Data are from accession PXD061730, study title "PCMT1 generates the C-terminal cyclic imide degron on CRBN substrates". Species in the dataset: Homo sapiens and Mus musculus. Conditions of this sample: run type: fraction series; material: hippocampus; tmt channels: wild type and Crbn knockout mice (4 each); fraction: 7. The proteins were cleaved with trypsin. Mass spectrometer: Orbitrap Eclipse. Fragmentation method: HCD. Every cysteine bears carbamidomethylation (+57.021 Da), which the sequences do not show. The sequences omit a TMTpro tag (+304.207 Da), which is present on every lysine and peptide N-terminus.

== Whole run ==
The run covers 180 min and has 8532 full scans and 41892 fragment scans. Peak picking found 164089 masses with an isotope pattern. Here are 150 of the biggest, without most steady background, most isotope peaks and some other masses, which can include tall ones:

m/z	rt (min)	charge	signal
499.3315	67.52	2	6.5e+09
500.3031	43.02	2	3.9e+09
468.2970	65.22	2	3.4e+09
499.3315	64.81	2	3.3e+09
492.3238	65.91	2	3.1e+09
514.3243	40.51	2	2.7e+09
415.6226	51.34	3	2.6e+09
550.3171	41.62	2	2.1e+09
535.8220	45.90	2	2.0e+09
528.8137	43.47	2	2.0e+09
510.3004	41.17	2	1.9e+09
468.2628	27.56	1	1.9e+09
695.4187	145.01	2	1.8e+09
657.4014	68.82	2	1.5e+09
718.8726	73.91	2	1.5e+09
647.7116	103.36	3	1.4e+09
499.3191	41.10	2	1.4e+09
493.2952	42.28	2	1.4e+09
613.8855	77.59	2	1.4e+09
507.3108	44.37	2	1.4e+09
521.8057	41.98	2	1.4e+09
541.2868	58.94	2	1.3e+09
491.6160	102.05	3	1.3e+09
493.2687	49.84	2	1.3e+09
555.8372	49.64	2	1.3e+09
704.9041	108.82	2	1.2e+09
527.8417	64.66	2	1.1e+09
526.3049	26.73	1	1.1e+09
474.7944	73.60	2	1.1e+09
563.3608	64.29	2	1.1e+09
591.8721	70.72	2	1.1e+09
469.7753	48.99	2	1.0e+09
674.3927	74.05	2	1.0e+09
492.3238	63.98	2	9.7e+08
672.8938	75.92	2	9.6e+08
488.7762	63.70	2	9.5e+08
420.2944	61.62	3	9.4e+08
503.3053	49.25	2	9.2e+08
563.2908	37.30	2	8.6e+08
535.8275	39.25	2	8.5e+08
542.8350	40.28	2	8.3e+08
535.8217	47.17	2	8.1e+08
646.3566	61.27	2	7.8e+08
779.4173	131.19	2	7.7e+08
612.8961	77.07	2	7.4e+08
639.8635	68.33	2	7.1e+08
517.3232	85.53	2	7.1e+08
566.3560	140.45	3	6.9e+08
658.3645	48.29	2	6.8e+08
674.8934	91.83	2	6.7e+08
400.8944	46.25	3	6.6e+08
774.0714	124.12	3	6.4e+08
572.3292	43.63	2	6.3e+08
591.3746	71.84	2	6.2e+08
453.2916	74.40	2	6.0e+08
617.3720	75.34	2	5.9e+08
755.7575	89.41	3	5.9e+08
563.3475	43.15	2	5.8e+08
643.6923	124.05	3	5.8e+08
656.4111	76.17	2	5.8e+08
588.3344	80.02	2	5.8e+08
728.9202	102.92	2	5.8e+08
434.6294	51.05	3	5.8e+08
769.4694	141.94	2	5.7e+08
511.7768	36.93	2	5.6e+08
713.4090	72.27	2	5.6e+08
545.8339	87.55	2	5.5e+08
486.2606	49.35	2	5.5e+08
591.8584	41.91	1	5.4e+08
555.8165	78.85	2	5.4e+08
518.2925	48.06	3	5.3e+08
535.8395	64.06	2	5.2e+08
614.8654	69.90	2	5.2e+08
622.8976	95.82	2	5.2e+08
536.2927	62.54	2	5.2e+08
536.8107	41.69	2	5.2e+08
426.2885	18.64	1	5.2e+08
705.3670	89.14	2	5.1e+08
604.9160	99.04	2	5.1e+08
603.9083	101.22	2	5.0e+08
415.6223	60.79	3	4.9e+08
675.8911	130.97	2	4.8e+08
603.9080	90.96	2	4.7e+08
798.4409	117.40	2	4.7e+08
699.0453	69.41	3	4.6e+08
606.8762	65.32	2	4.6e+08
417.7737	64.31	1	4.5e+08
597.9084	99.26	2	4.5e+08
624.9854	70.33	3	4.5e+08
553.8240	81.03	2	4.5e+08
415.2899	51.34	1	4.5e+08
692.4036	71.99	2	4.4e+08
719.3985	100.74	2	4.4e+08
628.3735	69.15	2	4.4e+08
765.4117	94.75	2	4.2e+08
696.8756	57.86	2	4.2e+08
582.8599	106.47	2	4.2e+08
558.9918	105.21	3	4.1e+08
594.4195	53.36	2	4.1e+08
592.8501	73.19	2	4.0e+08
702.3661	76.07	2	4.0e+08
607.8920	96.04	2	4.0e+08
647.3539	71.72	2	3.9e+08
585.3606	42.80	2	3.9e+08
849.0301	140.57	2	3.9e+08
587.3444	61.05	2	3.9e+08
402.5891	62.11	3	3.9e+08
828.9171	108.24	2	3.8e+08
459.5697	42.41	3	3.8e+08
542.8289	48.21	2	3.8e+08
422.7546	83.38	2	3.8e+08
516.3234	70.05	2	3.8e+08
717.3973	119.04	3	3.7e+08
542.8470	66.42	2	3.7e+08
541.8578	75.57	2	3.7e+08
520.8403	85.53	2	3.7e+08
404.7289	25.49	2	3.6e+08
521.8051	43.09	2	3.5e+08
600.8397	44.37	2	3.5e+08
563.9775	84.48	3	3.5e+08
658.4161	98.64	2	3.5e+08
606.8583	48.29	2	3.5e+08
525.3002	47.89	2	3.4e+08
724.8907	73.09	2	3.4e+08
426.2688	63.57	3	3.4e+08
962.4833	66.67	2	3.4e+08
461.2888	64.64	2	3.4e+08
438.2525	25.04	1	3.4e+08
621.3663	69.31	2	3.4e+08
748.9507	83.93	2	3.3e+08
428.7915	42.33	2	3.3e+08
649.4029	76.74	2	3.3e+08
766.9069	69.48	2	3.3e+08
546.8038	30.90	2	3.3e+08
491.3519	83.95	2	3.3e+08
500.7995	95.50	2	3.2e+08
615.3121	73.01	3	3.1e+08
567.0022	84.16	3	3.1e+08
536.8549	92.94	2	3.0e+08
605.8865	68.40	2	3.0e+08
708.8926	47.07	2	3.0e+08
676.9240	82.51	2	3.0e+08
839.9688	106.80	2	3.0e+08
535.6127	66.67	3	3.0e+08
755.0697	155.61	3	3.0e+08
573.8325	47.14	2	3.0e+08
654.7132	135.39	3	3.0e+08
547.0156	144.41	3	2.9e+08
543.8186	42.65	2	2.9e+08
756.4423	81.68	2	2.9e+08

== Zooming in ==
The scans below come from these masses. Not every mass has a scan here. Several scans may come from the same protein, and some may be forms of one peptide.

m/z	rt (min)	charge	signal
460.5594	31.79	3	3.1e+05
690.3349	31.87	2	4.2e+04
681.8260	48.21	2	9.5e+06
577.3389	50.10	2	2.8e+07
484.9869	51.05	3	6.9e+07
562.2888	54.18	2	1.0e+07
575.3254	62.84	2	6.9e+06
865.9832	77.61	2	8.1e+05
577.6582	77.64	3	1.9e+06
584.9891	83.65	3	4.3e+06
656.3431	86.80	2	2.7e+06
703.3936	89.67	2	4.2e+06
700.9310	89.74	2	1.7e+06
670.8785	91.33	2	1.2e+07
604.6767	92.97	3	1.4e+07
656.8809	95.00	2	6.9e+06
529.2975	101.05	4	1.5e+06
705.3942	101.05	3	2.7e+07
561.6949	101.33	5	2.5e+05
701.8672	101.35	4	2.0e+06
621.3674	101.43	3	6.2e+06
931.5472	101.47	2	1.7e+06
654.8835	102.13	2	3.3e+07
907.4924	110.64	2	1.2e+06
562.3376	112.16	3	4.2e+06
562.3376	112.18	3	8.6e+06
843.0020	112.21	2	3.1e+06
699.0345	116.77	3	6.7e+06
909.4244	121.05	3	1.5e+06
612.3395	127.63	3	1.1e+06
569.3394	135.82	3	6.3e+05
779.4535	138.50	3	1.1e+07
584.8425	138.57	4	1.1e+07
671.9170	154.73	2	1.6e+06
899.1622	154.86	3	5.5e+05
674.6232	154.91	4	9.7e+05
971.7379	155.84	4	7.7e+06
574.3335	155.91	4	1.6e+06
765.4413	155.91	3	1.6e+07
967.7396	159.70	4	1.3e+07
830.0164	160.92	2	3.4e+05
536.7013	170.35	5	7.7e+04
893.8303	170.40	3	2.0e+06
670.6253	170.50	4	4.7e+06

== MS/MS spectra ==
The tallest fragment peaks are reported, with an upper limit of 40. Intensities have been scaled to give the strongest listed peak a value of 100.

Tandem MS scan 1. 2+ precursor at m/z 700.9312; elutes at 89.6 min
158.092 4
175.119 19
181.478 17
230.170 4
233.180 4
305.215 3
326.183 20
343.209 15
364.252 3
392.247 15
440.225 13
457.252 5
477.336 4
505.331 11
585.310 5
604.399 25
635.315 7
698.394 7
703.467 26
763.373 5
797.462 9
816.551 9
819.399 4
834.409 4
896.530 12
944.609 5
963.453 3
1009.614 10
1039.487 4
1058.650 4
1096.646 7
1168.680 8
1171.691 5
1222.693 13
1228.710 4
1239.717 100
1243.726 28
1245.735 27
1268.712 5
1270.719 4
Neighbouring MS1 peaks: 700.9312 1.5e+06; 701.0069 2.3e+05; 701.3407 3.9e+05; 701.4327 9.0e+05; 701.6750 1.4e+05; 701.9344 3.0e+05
Annotation:
- 175.119: y1
- 343.209: y3
- 457.252: y4
- 585.310: y5
- 698.394: y6
- 797.462: y7
- 896.530: y8
- 1009.614: y9
- 392.247: b1
- 505.331: b2
- 604.399: b3
- 703.467: b4
- 816.551: b5
- 944.609: b6
- 1058.650: b7
- 158.092: y1-NH3
- 326.183: y3-NH3
- 440.225: y4-NH3
- 364.252: a1
- 477.336: a2
- 305.215: tag ion
Best candidate: SIVVIQNPAR 99%
Protein: Cell adhesion molecule 4 (Cadm4, Q8R464)

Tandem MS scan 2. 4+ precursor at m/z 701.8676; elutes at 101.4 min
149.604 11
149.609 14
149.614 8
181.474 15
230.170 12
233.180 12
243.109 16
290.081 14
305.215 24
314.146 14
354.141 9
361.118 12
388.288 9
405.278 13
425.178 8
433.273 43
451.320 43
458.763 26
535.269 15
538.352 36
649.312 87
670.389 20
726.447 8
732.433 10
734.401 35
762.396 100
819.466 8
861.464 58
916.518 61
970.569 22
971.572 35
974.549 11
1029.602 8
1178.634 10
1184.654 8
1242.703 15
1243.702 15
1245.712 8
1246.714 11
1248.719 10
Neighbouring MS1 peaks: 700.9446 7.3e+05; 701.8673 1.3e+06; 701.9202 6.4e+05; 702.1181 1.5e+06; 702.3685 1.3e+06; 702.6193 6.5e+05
Annotation:
- 451.320: y1
- 538.352: y2
- 732.433: y4
- 819.466: y5
- 916.518: y6
- 458.763: y6++
- 1029.602: y7
- 535.269: b2
- 649.312: b4
- 762.396: b5
- 861.464: b6
- 974.549: b7
- 734.401: a5
- 243.109: internal-QN
- 290.081: internal-CE
- 314.146: internal-AQN
- 361.118: internal-CEA
- 305.215: tag ion
Best candidate: DDGGIVICEAQNQALPSGHSK 99%
Protein: Cell adhesion molecule 4 (Cadm4, Q8R464)

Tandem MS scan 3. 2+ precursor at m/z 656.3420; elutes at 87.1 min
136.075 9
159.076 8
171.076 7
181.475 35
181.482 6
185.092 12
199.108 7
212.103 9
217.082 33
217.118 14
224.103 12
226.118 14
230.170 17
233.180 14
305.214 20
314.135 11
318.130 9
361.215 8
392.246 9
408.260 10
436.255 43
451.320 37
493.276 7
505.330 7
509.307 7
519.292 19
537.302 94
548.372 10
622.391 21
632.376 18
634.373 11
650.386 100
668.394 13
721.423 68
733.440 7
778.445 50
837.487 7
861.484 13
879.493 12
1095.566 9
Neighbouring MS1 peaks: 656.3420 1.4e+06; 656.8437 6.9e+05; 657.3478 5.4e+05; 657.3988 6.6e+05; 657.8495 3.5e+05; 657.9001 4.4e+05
Annotation:
- 217.118: y2
- 436.255: b1
- 537.302: b2
- 650.386: b3
- 721.423: b4
- 778.445: b5
- 879.493: b6
- 1095.566: b8
- 199.108: y2-H2O
- 314.135: y3-H2O
- 519.292: b2-H2O
- 632.376: b3-H2O
- 861.484: b6-H2O
- 408.260: a1
- 509.307: a2
- 622.391: a3
- 159.076: internal-GT
- 217.082: internal-TD
- 318.130: internal-TTD
- 305.214: tag ion
Best candidate: MTIAGTTDTP 99%
Protein: Glycerol-3-phosphate dehydrogenase, mitochondrial (Gpd2, Q64521)

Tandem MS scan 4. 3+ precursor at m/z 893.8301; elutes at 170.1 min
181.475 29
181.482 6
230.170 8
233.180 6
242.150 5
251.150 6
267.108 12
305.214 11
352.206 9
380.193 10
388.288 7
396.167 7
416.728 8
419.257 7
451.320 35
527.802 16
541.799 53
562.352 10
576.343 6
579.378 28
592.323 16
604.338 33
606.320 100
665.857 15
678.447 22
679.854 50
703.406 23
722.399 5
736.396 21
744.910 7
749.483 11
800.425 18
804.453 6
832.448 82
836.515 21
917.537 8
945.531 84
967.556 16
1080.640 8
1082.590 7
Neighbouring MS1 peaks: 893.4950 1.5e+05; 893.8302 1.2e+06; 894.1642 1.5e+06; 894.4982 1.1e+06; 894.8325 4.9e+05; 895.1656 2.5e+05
Annotation:
- 451.320: y1
- 579.378: y2
- 678.447: y3
- 749.483: y4
- 836.515: y5
- 967.556: y6
- 1080.640: y7
- 419.257: b1
- 604.338: b3
- 703.406: b4
- 832.448: b5
- 945.531: b6
- 1082.590: b7
- 541.799: b7++
- 606.320: b8++
- 679.854: b9++
- 736.396: b10++
- 800.425: b11++
- 562.352: y2-NH3
- 576.343: a3
- 804.453: a5
- 917.537: a6
- 242.150: internal-LQ
- 251.150: internal-LH
- 267.108: internal-HE
- 380.193: internal-ELH
- 305.214: tag ion
Best candidate: NGQVELHEFLQLMSAVQK 99%
Protein: Glycerol-3-phosphate dehydrogenase, mitochondrial (Gpd2, Q64521)

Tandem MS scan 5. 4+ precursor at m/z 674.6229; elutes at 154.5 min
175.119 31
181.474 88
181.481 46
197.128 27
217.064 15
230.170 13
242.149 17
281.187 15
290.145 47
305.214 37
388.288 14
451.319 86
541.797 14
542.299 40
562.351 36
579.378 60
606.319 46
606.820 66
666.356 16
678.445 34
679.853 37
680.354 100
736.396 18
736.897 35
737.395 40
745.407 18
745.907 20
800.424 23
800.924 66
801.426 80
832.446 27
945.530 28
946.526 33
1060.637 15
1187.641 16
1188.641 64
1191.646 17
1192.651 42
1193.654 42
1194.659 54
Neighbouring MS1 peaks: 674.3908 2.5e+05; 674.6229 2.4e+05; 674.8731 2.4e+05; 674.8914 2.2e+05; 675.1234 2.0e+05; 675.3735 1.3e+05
Against scan 4, the neutral mass is about 15.99 Da heavier. Shared peaks include scan 4's b7++, b8++, b9++, b10++, b11++, y1, y2 and y3.
Annotation:
- 451.319: y1
- 579.378: y2
- 678.445: y3
- 832.446: b5
- 945.530: b6
- 541.797: b7++
- 606.319: b8++
- 679.853: b9++
- 736.396: b10++
- 800.424: b11++
- 562.351: y2-NH3
- 305.214: tag ion
- 606.820: b8++ M+1
- 946.526: b6 M+1
Best candidate: NGQVELHEFLQLM[Oxidation]SAVQK 99%
Protein: Glycerol-3-phosphate dehydrogenase, mitochondrial (Gpd2, Q64521)

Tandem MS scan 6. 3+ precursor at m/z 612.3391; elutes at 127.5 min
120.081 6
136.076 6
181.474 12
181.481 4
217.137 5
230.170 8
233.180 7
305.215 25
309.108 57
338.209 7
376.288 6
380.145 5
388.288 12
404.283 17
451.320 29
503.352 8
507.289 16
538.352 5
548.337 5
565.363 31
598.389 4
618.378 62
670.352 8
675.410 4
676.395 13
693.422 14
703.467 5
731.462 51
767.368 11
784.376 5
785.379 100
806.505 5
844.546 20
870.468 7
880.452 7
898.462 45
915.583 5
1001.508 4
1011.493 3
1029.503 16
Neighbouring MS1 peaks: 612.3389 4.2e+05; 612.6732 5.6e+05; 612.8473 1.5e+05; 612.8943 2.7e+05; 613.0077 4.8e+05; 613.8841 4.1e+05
Annotation:
- 451.320: y1
- 565.363: y2
- 693.422: y3
- 806.505: y4
- 507.289: b1
- 670.352: b2
- 785.379: b3
- 898.462: b4
- 1029.503: b5
- 548.337: y2-NH3
- 675.410: y3-H2O
- 676.395: y3-NH3
- 767.368: b3-H2O
- 880.452: b4-H2O
- 1011.493: b5-H2O
- 870.468: a4
- 1001.508: a5
- 136.076: Y immonium
- 305.215: tag ion
Best candidate: W[Oxidation]YDLMIQNK 90%
Protein: Succinate-semialdehyde dehydrogenase, mitochondrial (Aldh5a1, Q8BWF0)

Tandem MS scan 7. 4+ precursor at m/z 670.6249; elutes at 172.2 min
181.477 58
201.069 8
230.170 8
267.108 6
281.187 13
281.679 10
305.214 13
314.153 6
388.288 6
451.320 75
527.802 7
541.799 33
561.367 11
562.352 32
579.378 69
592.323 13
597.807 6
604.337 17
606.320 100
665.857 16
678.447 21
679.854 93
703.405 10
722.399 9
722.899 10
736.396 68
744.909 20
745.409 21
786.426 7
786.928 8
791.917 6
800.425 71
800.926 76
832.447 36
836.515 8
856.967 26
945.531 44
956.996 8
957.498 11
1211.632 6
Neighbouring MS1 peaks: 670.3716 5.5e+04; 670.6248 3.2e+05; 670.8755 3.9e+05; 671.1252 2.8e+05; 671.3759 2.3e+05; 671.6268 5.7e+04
The same neutral mass as scan 4, in a different charge state, but 2 min later. The peaks in common include that scan's b8++, b9++, b10++, b11++, y1, y2, y3 and y5.
Annotation:
- 451.320: y1
- 579.378: y2
- 678.447: y3
- 836.515: y5
- 604.337: b3
- 703.405: b4
- 832.447: b5
- 945.531: b6
- 541.799: b7++
- 1211.632: b8
- 606.320: b8++
- 679.854: b9++
- 736.396: b10++
- 800.425: b11++
- 856.967: b12++
- 561.367: y2-H2O
- 562.352: y2-NH3
- 281.679: y2-NH3++
- 597.807: b8-NH3++
- 791.917: b11-NH3++
- 956.996: b14-H2O++
- 957.498: b14-NH3++
- 267.108: internal-HE
- 305.214: tag ion
- 800.926: b11++ M+1
Best candidate: NGQVELHEFLQLMSAVQK 99%
Protein: Glycerol-3-phosphate dehydrogenase, mitochondrial (Gpd2, Q64521)

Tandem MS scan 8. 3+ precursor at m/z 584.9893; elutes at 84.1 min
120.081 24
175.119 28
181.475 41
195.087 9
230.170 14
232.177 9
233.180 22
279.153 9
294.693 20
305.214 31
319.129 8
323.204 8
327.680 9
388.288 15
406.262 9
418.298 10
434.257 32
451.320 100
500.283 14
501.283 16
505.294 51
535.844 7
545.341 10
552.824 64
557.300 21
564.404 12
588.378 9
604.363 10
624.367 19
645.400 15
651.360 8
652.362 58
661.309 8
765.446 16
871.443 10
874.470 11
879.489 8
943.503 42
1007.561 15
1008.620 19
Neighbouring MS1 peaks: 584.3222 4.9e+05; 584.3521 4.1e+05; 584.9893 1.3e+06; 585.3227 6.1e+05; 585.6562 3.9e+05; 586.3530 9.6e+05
Annotation:
- 451.320: y1
- 588.378: y2
- 294.693: y2++
- 645.400: y3
- 323.204: y3++
- 874.470: y6
- 434.257: b1
- 505.294: b2
- 652.362: b3
- 765.446: b4
- 879.489: b5
- 406.262: a1
- 624.367: a3
- 195.087: internal-GH
- 120.081: F immonium
- 305.214: tag ion
Best candidate: EAFLNGGDGHK 99%
Protein: Cell adhesion molecule 4 (Cadm4, Q8R464)

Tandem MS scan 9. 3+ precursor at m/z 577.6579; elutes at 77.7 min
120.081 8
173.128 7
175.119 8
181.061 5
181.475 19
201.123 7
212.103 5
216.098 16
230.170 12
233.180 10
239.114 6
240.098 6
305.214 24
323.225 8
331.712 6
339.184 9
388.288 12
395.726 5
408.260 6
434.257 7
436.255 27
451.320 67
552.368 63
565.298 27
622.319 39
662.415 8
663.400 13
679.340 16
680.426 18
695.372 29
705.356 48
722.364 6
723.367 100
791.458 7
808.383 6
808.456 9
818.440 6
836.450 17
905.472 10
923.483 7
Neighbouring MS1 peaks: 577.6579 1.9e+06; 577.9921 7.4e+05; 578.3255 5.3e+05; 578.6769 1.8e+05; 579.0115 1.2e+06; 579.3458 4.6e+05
Annotation:
- 451.320: y1
- 552.368: y2
- 680.426: y3
- 436.255: b1
- 565.298: b2
- 622.319: b3
- 723.367: b4
- 836.450: b5
- 923.483: b6
- 662.415: y3-H2O
- 663.400: y3-NH3
- 331.712: y3-H2O++
- 791.458: y4-NH3
- 705.356: b4-H2O
- 818.440: b5-H2O
- 905.472: b6-H2O
- 408.260: a1
- 695.372: a4
- 808.456: a5
- 173.128: internal-IS-CO
- 201.123: internal-IS
- 216.098: internal-SQ
- 305.214: tag ion
Best candidate: MEGTISQQTK 99%
Protein: Citron Rho-interacting kinase (Cit, P49025)

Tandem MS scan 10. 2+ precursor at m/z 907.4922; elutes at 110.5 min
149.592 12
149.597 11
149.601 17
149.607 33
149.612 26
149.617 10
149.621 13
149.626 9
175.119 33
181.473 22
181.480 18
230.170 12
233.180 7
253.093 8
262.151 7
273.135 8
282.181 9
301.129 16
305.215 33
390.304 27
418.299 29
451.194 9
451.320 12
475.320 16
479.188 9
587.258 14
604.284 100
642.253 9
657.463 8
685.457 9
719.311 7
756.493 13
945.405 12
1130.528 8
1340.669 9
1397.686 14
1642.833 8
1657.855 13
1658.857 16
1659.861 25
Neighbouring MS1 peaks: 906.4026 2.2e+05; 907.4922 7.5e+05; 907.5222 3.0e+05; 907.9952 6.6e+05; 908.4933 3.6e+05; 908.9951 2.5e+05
Annotation:
- 175.119: y1
- 604.284: y4
- 719.311: y5
- 945.405: y7
- 418.299: b1
- 475.320: b2
- 685.457: b4
- 756.493: b5
- 587.258: y4-NH3
- 390.304: a1
- 657.463: a4
- 282.181: internal-PLA
- 479.188: internal-PEDH
- 642.253: internal-PEDHY
- 305.215: tag ion
Best candidate: LGPLALPEDHYER 99%
Protein: Protocadherin 1 (Pcdh1, F7BJK1)

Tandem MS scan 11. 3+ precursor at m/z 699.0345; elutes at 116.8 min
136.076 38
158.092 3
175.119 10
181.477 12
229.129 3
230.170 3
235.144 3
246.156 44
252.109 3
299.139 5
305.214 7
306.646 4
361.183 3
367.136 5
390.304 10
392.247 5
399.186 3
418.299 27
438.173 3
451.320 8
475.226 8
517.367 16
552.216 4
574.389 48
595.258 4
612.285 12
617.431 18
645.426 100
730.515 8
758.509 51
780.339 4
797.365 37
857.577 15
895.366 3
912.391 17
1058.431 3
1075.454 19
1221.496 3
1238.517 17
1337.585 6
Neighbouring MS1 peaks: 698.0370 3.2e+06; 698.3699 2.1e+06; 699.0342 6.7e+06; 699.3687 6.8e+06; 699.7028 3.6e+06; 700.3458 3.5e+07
Annotation:
- 175.119: y1
- 246.156: y2
- 361.183: y3
- 475.226: y4
- 612.285: y5
- 306.646: y5++
- 797.365: y7
- 399.186: y7++
- 912.391: y8
- 1075.454: y9
- 1238.517: y10
- 1337.585: y11
- 418.299: b1
- 517.367: b2
- 574.389: b3
- 645.426: b4
- 758.509: b5
- 857.577: b6
- 158.092: y1-NH3
- 229.129: y2-NH3
- 595.258: y5-NH3
- 780.339: y7-NH3
- 895.366: y8-NH3
- 1058.431: y9-NH3
- 1221.496: y10-NH3
- 390.304: a1
- 617.431: a4
- 730.515: a5
- 252.109: internal-HN
- 367.136: internal-HND
- 438.173: internal-DGQH
- 136.076: Y immonium
- 305.214: tag ion
Best candidate: LVGAIVYYDGQHNDAR 99%
Protein: Glycerol-3-phosphate dehydrogenase, mitochondrial (Gpd2, Q64521)

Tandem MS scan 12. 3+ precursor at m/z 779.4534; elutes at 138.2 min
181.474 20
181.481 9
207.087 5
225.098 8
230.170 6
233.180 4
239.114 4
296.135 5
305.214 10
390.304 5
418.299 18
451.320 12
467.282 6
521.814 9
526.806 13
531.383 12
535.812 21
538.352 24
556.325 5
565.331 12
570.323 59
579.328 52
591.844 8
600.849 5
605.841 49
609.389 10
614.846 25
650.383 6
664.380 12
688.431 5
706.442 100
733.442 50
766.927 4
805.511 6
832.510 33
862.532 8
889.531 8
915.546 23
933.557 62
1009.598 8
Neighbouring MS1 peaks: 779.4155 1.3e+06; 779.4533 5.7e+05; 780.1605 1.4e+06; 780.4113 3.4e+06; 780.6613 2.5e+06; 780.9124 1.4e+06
Annotation:
- 451.320: y1
- 538.352: y2
- 609.389: y3
- 706.442: y4
- 805.511: y5
- 862.532: y6
- 1009.598: y7
- 418.299: b1
- 531.383: b2
- 733.442: b4
- 832.510: b5
- 933.557: b6
- 535.812: b7++
- 579.328: b8++
- 614.846: b9++
- 664.380: b10++
- 688.431: y4-H2O
- 915.546: b6-H2O
- 526.806: b7-H2O++
- 570.323: b8-H2O++
- 605.841: b9-H2O++
- 390.304: a1
- 207.087: internal-HS-H2O
- 225.098: internal-HS
- 239.114: internal-TH
- 296.135: internal-HSA
- 305.214: tag ion
Best candidate: ILSDVTHSAVFGVPASK 99%
Protein: AP2-associated protein kinase 1 (Aak1, Q3UHJ0)

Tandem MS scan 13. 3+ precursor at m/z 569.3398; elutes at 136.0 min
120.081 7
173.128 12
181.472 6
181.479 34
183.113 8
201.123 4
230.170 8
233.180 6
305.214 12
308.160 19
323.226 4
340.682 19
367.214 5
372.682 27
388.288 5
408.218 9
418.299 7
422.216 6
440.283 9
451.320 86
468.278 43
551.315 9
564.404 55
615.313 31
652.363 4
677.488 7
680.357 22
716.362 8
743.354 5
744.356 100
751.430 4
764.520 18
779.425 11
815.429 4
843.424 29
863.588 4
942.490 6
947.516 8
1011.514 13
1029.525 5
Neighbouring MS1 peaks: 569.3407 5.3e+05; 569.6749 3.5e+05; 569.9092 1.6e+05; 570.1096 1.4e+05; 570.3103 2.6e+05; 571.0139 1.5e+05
Annotation:
- 451.320: y1
- 564.404: y2
- 677.488: y3
- 764.520: y4
- 863.588: y5
- 468.278: b1
- 615.313: b2
- 744.356: b3
- 843.424: b4
- 942.490: b5
- 1029.525: b6
- 551.315: b2-CH4SO
- 680.357: b3-CH4SO
- 779.425: b4-CH4SO
- 1011.514: b6-H2O
- 440.283: a1
- 716.362: a3
- 815.429: a4
- 173.128: internal-SL-CO
- 183.113: internal-SL-H2O
- 201.123: internal-SL
- 305.214: tag ion
Best candidate: YM[Oxidation]EVVSLLK 99%
Protein: Glycerol-3-phosphate dehydrogenase, mitochondrial (Gpd2, Q64521)

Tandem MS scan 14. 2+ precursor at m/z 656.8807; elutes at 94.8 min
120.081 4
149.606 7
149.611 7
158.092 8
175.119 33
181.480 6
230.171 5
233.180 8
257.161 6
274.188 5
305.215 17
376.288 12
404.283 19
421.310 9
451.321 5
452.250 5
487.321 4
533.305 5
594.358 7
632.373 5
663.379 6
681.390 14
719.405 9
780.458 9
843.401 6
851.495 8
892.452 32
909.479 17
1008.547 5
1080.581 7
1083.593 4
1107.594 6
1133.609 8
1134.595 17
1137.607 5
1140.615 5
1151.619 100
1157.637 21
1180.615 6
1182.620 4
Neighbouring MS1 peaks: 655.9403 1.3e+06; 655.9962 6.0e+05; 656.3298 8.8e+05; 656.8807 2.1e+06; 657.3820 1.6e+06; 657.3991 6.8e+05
Annotation:
- 175.119: y1
- 274.188: y2
- 533.305: y5
- 632.373: y6
- 719.405: y7
- 909.479: y8
- 404.283: b1
- 594.358: b2
- 681.390: b3
- 780.458: b4
- 851.495: b5
- 158.092: y1-NH3
- 257.161: y2-NH3
- 892.452: y8-NH3
- 663.379: b3-H2O
- 376.288: a1
- 305.215: tag ion
Best candidate: VW[Trp->Kynurenin]SVASTVR 90%
Protein: Cell adhesion molecule 4 (Cadm4, Q8R464)

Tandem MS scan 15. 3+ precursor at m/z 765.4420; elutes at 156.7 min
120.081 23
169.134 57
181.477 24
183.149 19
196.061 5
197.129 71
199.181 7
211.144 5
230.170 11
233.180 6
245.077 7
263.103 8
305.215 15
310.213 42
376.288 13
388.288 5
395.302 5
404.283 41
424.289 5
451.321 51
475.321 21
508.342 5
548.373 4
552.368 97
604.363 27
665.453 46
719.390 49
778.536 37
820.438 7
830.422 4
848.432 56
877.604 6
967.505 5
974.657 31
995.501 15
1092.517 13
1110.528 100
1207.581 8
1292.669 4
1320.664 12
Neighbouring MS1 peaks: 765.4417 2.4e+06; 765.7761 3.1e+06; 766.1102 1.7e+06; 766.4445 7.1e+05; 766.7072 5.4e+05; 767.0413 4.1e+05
Annotation:
- 451.321: y1
- 552.368: y2
- 665.453: y3
- 778.536: y4
- 877.604: y5
- 974.657: y6
- 404.283: b1
- 475.321: b2
- 604.363: b3
- 719.390: b4
- 848.432: b5
- 995.501: b6
- 1110.528: b7
- 1207.581: b8
- 1320.664: b9
- 830.422: b5-H2O
- 1092.517: b7-H2O
- 376.288: a1
- 820.438: a5
- 967.505: a6
- 1292.669: a9
- 169.134: internal-PV-CO
- 183.149: internal-PI-CO
- 197.129: internal-PV
- 211.144: internal-PI
- 245.077: internal-ED
- 263.103: internal-FD
- 310.213: internal-IPV
- 120.081: F immonium
- 305.215: tag ion
Best candidate: VAEDEFDPIPVLITK 99%
Protein: AP2-associated protein kinase 1 (Aak1, Q3UHJ0)

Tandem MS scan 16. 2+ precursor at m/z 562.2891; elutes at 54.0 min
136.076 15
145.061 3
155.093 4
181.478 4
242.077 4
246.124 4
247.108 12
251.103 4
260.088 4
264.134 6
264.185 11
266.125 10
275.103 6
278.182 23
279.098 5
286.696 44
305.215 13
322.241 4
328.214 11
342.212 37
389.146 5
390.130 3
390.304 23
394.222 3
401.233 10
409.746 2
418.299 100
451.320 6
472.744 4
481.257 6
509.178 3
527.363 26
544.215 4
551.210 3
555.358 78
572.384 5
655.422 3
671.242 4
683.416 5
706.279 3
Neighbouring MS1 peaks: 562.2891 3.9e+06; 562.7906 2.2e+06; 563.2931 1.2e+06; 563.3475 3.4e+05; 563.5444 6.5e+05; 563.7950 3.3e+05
Annotation:
- 706.279: y6
- 418.299: b1
- 555.358: b2
- 683.416: b3
- 481.257: b5++
- 145.061: y2-H2O
- 260.088: y3-H2O
- 551.210: y5-H2O
- 472.744: b5-NH3++
- 390.304: a1
- 527.363: a2
- 655.422: a3
- 251.103: internal-YD-CO
- 266.125: internal-HQ
- 279.098: internal-YD
- 544.215: internal-HQYD
- 136.076: Y immonium
- 305.215: tag ion
Best candidate: LHQYDGS 95%
Protein: Cell adhesion molecule 4 (Cadm4, Q8R464)

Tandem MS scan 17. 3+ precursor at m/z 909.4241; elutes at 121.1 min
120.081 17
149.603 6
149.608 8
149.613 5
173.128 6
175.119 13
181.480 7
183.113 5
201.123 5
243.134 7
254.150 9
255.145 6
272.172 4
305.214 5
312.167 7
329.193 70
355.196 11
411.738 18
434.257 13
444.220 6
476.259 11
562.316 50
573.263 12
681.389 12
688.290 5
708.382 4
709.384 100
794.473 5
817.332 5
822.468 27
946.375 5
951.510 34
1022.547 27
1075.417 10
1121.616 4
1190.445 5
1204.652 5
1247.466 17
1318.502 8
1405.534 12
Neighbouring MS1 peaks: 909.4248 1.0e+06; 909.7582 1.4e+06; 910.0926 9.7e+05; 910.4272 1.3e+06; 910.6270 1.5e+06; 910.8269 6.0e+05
Annotation:
- 175.119: y1
- 272.172: y2
- 329.193: y3
- 444.220: y4
- 573.263: y5
- 688.290: y6
- 817.332: y7
- 946.375: y8
- 1075.417: y9
- 1190.445: y10
- 1247.466: y11
- 1318.502: y12
- 1405.534: y13
- 434.257: b1
- 562.316: b2
- 709.384: b3
- 822.468: b4
- 951.510: b5
- 1022.547: b6
- 1121.616: b7
- 255.145: y2-NH3
- 312.167: y3-NH3
- 1204.652: b8-H2O
- 681.389: a3
- 794.473: a4
- 173.128: internal-VT-CO
- 183.113: internal-VT-H2O
- 201.123: internal-VT
- 243.134: internal-IE
- 120.081: F immonium
- 305.214: tag ion
Best candidate: EQFIEAVTVSAGDEEEDEDGPR 99%
Protein: Sodium/calcium exchanger 2 (Slc8a2, Q8K596)

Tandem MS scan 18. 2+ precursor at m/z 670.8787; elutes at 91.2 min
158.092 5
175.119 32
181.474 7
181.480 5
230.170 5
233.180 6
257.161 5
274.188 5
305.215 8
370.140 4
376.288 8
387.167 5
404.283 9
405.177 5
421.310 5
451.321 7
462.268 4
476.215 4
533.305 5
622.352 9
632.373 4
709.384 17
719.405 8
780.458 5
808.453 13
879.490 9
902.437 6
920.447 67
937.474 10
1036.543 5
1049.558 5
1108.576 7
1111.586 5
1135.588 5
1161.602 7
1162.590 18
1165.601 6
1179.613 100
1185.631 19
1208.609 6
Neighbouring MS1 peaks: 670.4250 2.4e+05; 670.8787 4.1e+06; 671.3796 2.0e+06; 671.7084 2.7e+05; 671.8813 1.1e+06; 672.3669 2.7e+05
Relative to scan 14, this peptide measures about 28.00 Da heavier. Recurring here: scan 14's b1, y1, y2, y5, y6 and y7. Shifted by that mass: that scan's b2 to 622.352, b3 to 709.384, b4 to 808.453, b5 to 879.490, y8 to 937.474.
Annotation:
- 175.119: y1
- 274.188: y2
- 462.268: y4
- 533.305: y5
- 632.373: y6
- 719.405: y7
- 937.474: y8
- 404.283: b1
- 622.352: b2
- 709.384: b3
- 808.453: b4
- 879.490: b5
- 158.092: y1-NH3
- 257.161: y2-NH3
- 920.447: y8-NH3
- 1049.558: b7-H2O
- 376.288: a1
- 780.458: a4
- 387.167: internal-W[Dioxidation]SV-H2O
- 405.177: internal-W[Dioxidation]SV
- 476.215: internal-W[Dioxidation]SVA
- 305.215: tag ion
Best candidate: VW[Dioxidation]SVASTVR 90%
Protein: Cell adhesion molecule 4 (Cadm4, Q8R464)

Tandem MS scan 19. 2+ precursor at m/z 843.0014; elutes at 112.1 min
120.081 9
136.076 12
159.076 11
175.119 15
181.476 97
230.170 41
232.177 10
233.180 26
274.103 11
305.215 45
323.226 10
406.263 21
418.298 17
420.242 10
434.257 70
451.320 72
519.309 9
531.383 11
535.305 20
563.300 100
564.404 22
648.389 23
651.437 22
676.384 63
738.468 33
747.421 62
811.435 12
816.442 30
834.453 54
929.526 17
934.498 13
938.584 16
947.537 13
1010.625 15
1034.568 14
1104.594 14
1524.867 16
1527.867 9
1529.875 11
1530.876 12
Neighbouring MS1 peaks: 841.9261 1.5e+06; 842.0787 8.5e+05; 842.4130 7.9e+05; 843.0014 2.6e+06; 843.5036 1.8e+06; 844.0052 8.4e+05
Annotation:
- 451.320: y1
- 564.404: y2
- 651.437: y3
- 738.468: y4
- 938.584: y6
- 434.257: b1
- 563.300: b2
- 676.384: b3
- 747.421: b4
- 834.453: b5
- 947.537: b6
- 1034.568: b7
- 816.442: b5-H2O
- 929.526: b6-H2O
- 406.263: a1
- 535.305: a2
- 648.389: a3
- 159.076: internal-AS
- 305.215: tag ion
Best candidate: EEIASISSLK 99%
Protein: Rab GTPase-binding effector protein 1 (Rabep1, O35551)

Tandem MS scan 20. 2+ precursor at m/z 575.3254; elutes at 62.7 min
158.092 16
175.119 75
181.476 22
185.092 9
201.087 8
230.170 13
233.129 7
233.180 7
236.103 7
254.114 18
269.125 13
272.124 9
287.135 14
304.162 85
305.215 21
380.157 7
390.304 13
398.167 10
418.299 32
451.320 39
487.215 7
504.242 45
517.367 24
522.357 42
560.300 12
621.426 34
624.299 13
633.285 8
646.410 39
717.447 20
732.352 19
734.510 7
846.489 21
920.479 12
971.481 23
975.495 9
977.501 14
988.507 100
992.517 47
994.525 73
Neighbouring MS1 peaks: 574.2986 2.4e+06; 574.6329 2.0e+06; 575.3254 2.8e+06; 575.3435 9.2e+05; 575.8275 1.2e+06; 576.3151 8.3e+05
Annotation:
- 175.119: y1
- 304.162: y2
- 504.242: y4
- 633.285: y5
- 732.352: y6
- 418.299: b1
- 517.367: b2
- 646.410: b3
- 717.447: b4
- 846.489: b5
- 158.092: y1-NH3
- 287.135: y2-NH3
- 487.215: y4-NH3
- 390.304: a1
- 201.087: internal-EA
- 305.215: tag ion
Best candidate: LVEAEER 99%
Protein: Citron Rho-interacting kinase (Cit, P49025)

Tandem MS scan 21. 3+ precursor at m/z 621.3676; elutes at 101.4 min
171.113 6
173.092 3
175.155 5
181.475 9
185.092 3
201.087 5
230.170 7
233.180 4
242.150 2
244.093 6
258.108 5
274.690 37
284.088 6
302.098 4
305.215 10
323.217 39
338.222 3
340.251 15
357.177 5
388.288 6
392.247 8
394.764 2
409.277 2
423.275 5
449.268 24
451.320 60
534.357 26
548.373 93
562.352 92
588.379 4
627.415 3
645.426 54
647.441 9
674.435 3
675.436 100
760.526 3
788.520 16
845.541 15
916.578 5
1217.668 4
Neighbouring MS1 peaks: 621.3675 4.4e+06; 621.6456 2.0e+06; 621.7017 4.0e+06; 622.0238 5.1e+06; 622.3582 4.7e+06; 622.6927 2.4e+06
Annotation:
- 451.320: y1
- 548.373: y2
- 274.690: y2++
- 645.426: y3
- 323.217: y3++
- 392.247: b1
- 449.268: b2
- 562.352: b3
- 675.436: b4
- 788.520: b5
- 845.541: b6
- 916.578: b7
- 1217.668: b10
- 627.415: y3-H2O
- 534.357: a3
- 647.441: a4
- 760.526: a5
- 171.113: internal-GI
- 173.092: internal-AE-CO
- 201.087: internal-AE
- 242.150: internal-IGA
- 258.108: internal-GAE
- 284.088: internal-EGD-H2O
- 302.098: internal-EGD
- 305.215: tag ion
Best candidate: SGIIIGAEGDPPK 99%
Protein: Sodium/calcium exchanger 2 (Slc8a2, Q8K596)

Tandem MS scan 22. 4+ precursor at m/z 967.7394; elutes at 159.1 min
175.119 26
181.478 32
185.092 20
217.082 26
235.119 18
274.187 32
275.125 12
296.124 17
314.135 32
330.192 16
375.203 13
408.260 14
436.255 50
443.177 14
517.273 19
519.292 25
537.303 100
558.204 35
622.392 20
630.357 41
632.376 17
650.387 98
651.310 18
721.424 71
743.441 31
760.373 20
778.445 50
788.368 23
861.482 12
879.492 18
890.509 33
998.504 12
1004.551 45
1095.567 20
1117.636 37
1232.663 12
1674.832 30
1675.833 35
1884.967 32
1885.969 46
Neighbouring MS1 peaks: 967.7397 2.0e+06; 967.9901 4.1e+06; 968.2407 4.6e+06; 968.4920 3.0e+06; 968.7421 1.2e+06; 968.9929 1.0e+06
Compared with scan 3, the neutral mass is about 2556.26 Da heavier. Shared peaks include that scan's b1, b2, b3, b4, b5, b6 and b8.
Annotation:
- 175.119: y1
- 274.187: y2
- 517.273: y4
- 630.357: y5
- 743.441: y6
- 890.509: y7
- 1004.551: y8
- 1117.636: y9
- 1232.663: y10
- 1674.832: y14
- 1884.967: y16
- 436.255: b1
- 537.303: b2
- 650.387: b3
- 721.424: b4
- 778.445: b5
- 879.492: b6
- 1095.567: b8
- 519.292: b2-H2O
- 632.376: b3-H2O
- 861.482: b6-H2O
- 408.260: a1
- 622.392: a3
- 185.092: internal-PS
- 217.082: internal-TD
- 235.119: internal-HP
- 275.125: internal-HH
- 296.124: internal-DTP-H2O
- 314.135: internal-DTP
- 375.203: internal-INF
- 443.177: internal-PSEE
- 558.204: internal-PSEED
- 651.310: internal-PTDVTH
- 1675.833: y14 M+1
- 1885.969: y16 M+1
Best candidate: MTIAGTTDTPTDVTHHPIPSEEDINFILNEVR 99%
Protein: Glycerol-3-phosphate dehydrogenase, mitochondrial (Gpd2, Q64521)

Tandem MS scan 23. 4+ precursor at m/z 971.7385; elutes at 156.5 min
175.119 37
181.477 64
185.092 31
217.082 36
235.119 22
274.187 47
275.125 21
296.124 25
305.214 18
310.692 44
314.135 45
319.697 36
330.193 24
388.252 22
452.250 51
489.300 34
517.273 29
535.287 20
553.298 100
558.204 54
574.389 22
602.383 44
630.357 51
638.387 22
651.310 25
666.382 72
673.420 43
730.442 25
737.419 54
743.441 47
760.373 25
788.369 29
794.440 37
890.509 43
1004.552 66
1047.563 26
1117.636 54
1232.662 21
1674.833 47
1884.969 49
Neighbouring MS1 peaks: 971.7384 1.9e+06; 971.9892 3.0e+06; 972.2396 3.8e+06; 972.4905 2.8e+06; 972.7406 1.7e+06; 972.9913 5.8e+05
Against scan 22, this peptide measures about 16.00 Da heavier. Shared peaks include scan 22's y5, y6, y7, y8, y9, y10, y14 and y16. Moved by the same mass: that scan's b1 to 452.250, b2 to 553.298, b3 to 666.382, b4 to 737.419, b5 to 794.440.
Annotation:
- 175.119: y1
- 274.187: y2
- 517.273: y4
- 630.357: y5
- 743.441: y6
- 890.509: y7
- 1004.552: y8
- 1117.636: y9
- 1232.662: y10
- 1674.833: y14
- 1884.969: y16
- 452.250: b1
- 553.298: b2
- 666.382: b3
- 737.419: b4
- 794.440: b5
- 489.300: b2-CH4SO
- 535.287: b2-H2O
- 602.383: b3-CH4SO
- 673.420: b4-CH4SO
- 730.442: b5-CH4SO
- 1047.563: b8-CH4SO
- 638.387: a3
- 185.092: internal-PS
- 217.082: internal-TD
- 235.119: internal-HP
- 275.125: internal-HH
- 296.124: internal-DTP-H2O
- 314.135: internal-DTP
- 558.204: internal-PSEED
- 651.310: internal-PTDVTH
- 305.214: tag ion
Best candidate: M[Oxidation]TIAGTTDTPTDVTHHPIPSEEDINFILNEVR 99%
Protein: Glycerol-3-phosphate dehydrogenase, mitochondrial (Gpd2, Q64521)

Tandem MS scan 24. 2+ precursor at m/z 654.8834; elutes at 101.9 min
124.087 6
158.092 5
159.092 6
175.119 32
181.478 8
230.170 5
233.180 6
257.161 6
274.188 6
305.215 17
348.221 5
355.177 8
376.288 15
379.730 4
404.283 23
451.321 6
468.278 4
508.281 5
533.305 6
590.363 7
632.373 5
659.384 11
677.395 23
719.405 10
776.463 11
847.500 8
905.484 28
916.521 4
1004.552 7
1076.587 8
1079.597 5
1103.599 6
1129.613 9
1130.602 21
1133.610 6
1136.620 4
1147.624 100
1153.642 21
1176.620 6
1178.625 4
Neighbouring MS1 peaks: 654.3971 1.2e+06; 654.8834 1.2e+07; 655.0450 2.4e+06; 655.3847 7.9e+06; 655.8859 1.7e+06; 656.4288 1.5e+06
Compared with scan 14, the neutral mass is about 3.99 Da lighter. The peaks in common include that scan's b1, y1, y2, y5, y6 and y7. Shifted by that mass: scan 14's b2 to 590.363, b3 to 677.395, b4 to 776.463, b5 to 847.500, y8 to 905.484.
Annotation:
- 175.119: y1
- 274.188: y2
- 533.305: y5
- 632.373: y6
- 719.405: y7
- 905.484: y8
- 404.283: b1
- 590.363: b2
- 677.395: b3
- 776.463: b4
- 847.500: b5
- 158.092: y1-NH3
- 257.161: y2-NH3
- 659.384: b3-H2O
- 916.521: b6-H2O
- 376.288: a1
- 159.092: W immonium
- 305.215: tag ion
Best candidate: VWSVASTVR 99%
Protein: Cell adhesion molecule 4 (Cadm4, Q8R464)

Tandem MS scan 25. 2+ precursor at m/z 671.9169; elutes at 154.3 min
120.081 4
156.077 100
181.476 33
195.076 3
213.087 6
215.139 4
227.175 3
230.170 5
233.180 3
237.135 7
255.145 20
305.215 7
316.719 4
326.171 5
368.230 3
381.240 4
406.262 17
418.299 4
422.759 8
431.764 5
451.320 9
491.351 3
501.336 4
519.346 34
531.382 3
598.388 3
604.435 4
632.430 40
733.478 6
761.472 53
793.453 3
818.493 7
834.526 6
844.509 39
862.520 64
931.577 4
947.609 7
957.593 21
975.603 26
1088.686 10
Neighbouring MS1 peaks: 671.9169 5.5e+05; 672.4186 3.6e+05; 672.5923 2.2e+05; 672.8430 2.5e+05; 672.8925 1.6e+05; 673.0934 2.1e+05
Annotation:
- 156.077: y1
- 255.145: y2
- 368.230: y3
- 406.262: b1
- 519.346: b2
- 632.430: b3
- 761.472: b4
- 862.520: b5
- 975.603: b6
- 1088.686: b7
- 237.135: y2-H2O
- 501.336: b2-H2O
- 844.509: b5-H2O
- 957.593: b6-H2O
- 491.351: a2
- 604.435: a3
- 733.478: a4
- 834.526: a5
- 947.609: a6
- 215.139: internal-TL
- 227.175: internal-LL
- 305.215: tag ion
Best candidate: TLLETLLVH 99%
Protein: Protocadherin 1 (Pcdh1, F7BJK1)

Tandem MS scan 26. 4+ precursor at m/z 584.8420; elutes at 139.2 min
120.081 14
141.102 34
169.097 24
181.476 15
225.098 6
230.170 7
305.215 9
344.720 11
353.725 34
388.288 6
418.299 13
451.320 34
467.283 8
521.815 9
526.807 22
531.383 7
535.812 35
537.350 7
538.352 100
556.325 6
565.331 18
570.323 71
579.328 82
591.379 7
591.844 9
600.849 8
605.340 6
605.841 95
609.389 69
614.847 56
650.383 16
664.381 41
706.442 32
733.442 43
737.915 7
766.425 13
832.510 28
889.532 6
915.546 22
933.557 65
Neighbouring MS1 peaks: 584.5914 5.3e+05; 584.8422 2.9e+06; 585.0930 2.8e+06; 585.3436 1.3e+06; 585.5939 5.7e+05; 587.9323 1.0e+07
Same neutral mass as scan 12, in a different charge state. Recurring here: that scan's b7++, b8++, b9++, b10++, y1, y2, y3 and y4.
Annotation:
- 451.320: y1
- 538.352: y2
- 609.389: y3
- 706.442: y4
- 353.725: y4++
- 418.299: b1
- 531.383: b2
- 733.442: b4
- 832.510: b5
- 933.557: b6
- 535.812: b7++
- 579.328: b8++
- 614.847: b9++
- 664.381: b10++
- 737.915: b11++
- 766.425: b12++
- 591.379: y3-H2O
- 344.720: y4-H2O++
- 915.546: b6-H2O
- 526.807: b7-H2O++
- 570.323: b8-H2O++
- 605.841: b9-H2O++
- 141.102: internal-PA-CO
- 169.097: internal-PA
- 225.098: internal-HS
- 120.081: F immonium
- 305.215: tag ion
Best candidate: ILSDVTHSAVFGVPASK 99%
Protein: AP2-associated protein kinase 1 (Aak1, Q3UHJ0)

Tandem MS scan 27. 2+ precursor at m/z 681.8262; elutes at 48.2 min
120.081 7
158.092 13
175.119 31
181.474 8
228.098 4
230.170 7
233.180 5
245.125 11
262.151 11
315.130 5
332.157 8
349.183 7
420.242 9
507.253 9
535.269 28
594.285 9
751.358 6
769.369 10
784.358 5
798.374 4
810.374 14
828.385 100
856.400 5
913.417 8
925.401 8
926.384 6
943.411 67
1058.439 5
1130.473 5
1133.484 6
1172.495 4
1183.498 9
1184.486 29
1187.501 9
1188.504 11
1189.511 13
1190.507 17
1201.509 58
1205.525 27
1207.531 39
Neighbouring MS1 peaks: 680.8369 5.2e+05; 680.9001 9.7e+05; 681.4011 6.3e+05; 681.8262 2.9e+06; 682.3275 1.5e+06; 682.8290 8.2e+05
Annotation:
- 175.119: y1
- 262.151: y2
- 349.183: y3
- 507.253: y5
- 594.285: y6
- 828.385: y8
- 943.411: y9
- 420.242: b1
- 535.269: b2
- 769.369: b4
- 856.400: b5
- 913.417: b6
- 158.092: y1-NH3
- 245.125: y2-NH3
- 332.157: y3-NH3
- 810.374: y8-H2O
- 925.401: y9-H2O
- 926.384: y9-NH3
- 751.358: b4-H2O
- 120.081: F immonium
Best candidate: DDFSSGTSSR 99%
Protein: Glycerol-3-phosphate dehydrogenase, mitochondrial (Gpd2, Q64521)

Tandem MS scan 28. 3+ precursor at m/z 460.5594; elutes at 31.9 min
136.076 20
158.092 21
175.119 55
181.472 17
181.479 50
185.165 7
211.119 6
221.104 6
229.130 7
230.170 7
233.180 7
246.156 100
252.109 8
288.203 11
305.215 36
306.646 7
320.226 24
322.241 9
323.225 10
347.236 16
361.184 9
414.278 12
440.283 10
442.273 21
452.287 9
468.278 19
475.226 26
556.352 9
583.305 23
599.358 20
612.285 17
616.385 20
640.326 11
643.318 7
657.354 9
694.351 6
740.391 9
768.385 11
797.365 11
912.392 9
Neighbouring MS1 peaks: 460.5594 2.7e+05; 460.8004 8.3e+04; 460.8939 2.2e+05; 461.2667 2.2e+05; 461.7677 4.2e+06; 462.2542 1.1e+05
Against scan 11, the neutral mass is about 715.43 Da lighter. The peaks in common include that scan's y1, y2, y3, y4, y5, y5++, y7 and y8.
Annotation:
- 175.119: y1
- 246.156: y2
- 361.184: y3
- 475.226: y4
- 612.285: y5
- 306.646: y5++
- 797.365: y7
- 912.392: y8
- 468.278: b1
- 583.305: b2
- 640.326: b3
- 768.385: b4
- 158.092: y1-NH3
- 229.130: y2-NH3
- 440.283: a1
- 740.391: a4
- 252.109: internal-HN
- 136.076: Y immonium
- 305.215: tag ion
Best candidate: YDGQHNDAR 99%
Protein: Glycerol-3-phosphate dehydrogenase, mitochondrial (Gpd2, Q64521)

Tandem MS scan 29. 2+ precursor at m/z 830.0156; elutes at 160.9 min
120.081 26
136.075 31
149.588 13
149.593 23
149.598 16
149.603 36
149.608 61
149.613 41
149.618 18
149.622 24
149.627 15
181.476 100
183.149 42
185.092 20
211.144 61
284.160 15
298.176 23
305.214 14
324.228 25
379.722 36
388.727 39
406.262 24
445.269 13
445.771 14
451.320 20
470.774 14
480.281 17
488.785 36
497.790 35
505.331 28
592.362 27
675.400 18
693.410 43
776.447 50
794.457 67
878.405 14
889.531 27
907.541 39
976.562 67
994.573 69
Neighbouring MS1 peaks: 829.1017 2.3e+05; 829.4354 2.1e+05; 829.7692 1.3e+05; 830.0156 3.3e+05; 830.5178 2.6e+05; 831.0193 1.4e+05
Annotation:
- 406.262: b1
- 505.331: b2
- 592.362: b3
- 693.410: b4
- 794.457: b5
- 907.541: b6
- 994.573: b7
- 211.144: y2-H2O
- 324.228: y3-H2O
- 675.400: b4-H2O
- 776.447: b5-H2O
- 889.531: b6-H2O
- 976.562: b7-H2O
- 298.176: internal-ISP
- 305.214: tag ion
Best candidate: TVSTTISPLLLIP 90%
Protein: Arachidonate 5-lipoxygenase-activating protein (Alox5ap, P30355)

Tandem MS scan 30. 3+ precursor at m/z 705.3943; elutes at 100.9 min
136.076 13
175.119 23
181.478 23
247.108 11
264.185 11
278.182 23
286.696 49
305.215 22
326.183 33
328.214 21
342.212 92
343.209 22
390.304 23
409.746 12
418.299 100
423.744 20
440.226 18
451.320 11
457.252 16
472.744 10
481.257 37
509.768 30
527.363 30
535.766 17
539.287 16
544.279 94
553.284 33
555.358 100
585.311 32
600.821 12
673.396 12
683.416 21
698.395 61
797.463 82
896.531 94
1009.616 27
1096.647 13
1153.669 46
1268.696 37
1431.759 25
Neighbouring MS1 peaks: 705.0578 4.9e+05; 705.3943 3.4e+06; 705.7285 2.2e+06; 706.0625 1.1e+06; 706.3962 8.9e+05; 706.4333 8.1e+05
Compared with scan 1, this peptide measures about 713.31 Da heavier. The peaks in common include that scan's y1, y3, y4, y5, y6, y7, y8 and y9.
Annotation:
- 175.119: y1
- 343.209: y3
- 457.252: y4
- 585.311: y5
- 698.395: y6
- 797.463: y7
- 896.531: y8
- 1009.616: y9
- 1096.647: y10
- 1153.669: y11
- 1268.696: y12
- 1431.759: y13
- 418.299: b1
- 555.358: b2
- 278.182: b2++
- 683.416: b3
- 342.212: b3++
- 423.744: b4++
- 481.257: b5++
- 509.768: b6++
- 553.284: b7++
- 326.183: y3-NH3
- 440.226: y4-NH3
- 472.744: b5-NH3++
- 544.279: b7-H2O++
- 600.821: b8-H2O++
- 390.304: a1
- 527.363: a2
- 136.076: Y immonium
- 305.215: tag ion
Best candidate: LHQYDGSIVVIQNPAR 99%
Protein: Cell adhesion molecule 4 (Cadm4, Q8R464)

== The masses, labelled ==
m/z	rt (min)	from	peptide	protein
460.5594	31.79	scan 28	YDGQHNDAR	Gpd2
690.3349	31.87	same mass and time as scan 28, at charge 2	YDGQHNDAR	Gpd2
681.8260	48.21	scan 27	DDFSSGTSSR	Gpd2
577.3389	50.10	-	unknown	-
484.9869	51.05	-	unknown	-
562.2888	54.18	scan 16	LHQYDGS	Cadm4
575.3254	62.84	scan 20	LVEAEER	Cit
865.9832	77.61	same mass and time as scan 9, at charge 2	MEGTISQQTK	Cit
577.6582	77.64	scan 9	MEGTISQQTK	Cit
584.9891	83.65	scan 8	EAFLNGGDGHK	Cadm4
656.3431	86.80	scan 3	MTIAGTTDTP	Gpd2
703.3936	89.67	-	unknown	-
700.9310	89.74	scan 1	SIVVIQNPAR	Cadm4
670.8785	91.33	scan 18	VW[Dioxidation]SVASTVR	Cadm4
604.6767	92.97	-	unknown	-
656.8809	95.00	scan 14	VW[Trp->Kynurenin]SVASTVR	Cadm4
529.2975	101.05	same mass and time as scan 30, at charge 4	LHQYDGSIVVIQNPAR	Cadm4
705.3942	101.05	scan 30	LHQYDGSIVVIQNPAR	Cadm4
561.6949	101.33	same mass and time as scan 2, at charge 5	DDGGIVICEAQNQALPSGHSK	Cadm4
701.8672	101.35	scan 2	DDGGIVICEAQNQALPSGHSK	Cadm4
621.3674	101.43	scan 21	SGIIIGAEGDPPK	Slc8a2
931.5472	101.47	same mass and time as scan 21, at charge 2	SGIIIGAEGDPPK	Slc8a2
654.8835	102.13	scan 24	VWSVASTVR	Cadm4
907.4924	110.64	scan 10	LGPLALPEDHYER	Pcdh1
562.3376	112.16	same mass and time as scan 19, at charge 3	EEIASISSLK	Rabep1
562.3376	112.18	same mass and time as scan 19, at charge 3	EEIASISSLK	Rabep1
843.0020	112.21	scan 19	EEIASISSLK	Rabep1
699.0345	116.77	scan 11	LVGAIVYYDGQHNDAR	Gpd2
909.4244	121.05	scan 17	EQFIEAVTVSAGDEEEDEDGPR	Slc8a2
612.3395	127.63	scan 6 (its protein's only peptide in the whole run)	W[Oxidation]YDLMIQNK	Aldh5a1 (rests on one peptide)
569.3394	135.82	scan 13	YM[Oxidation]EVVSLLK	Gpd2
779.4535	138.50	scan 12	ILSDVTHSAVFGVPASK	Aak1
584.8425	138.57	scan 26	ILSDVTHSAVFGVPASK	Aak1
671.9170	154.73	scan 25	TLLETLLVH	Pcdh1
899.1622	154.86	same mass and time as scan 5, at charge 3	NGQVELHEFLQLM[Oxidation]SAVQK	Gpd2
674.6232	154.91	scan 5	NGQVELHEFLQLM[Oxidation]SAVQK	Gpd2
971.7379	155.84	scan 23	M[Oxidation]TIAGTTDTPTDVTHHPIPSEEDINFILNEVR	Gpd2
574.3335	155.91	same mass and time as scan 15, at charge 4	VAEDEFDPIPVLITK	Aak1
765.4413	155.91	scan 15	VAEDEFDPIPVLITK	Aak1
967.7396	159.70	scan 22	MTIAGTTDTPTDVTHHPIPSEEDINFILNEVR	Gpd2
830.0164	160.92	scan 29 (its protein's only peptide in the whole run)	TVSTTISPLLLIP	Alox5ap (rests on one peptide)
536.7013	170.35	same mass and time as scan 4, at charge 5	NGQVELHEFLQLMSAVQK	Gpd2
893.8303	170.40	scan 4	NGQVELHEFLQLMSAVQK	Gpd2
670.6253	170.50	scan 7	NGQVELHEFLQLMSAVQK	Gpd2

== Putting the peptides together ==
- Scans 1, 2, 8, 14, 16, 18, 24 and 30: 6 peptides of Cell adhesion molecule 4 (Cadm4, Q8R464). These scans cover residues 46-61, 177-185, 192-212 and 371-381 of its 388 residues.
- Scans 3, 4, 5, 7, 11, 13, 22, 23, 27 and 28: 7 peptides of Glycerol-3-phosphate dehydrogenase, mitochondrial (Gpd2, Q64521). These scans cover residues 101-110, 212-227, 246-254, 349-380 and 676-693 of its 727 residues.
- Scans 9 and 20: 2 peptides of Citron Rho-interacting kinase (Cit, P49025). These scans cover residues 689-695 and 1253-1262 of its 2055 residues.
- Scans 10 and 25: 2 peptides of Protocadherin 1 (Pcdh1, F7BJK1). These scans cover residues 659-667 and 918-930 of its 1077 residues.
- Scans 12, 15 and 26: 2 peptides of AP2-associated protein kinase 1 (Aak1, Q3UHJ0). These scans cover residues 633-649 and 911-925 of its 959 residues.
- Scans 17 and 21: 2 peptides of Sodium/calcium exchanger 2 (Slc8a2, Q8K596). These scans cover residues 266-278 and 693-714 of its 921 residues.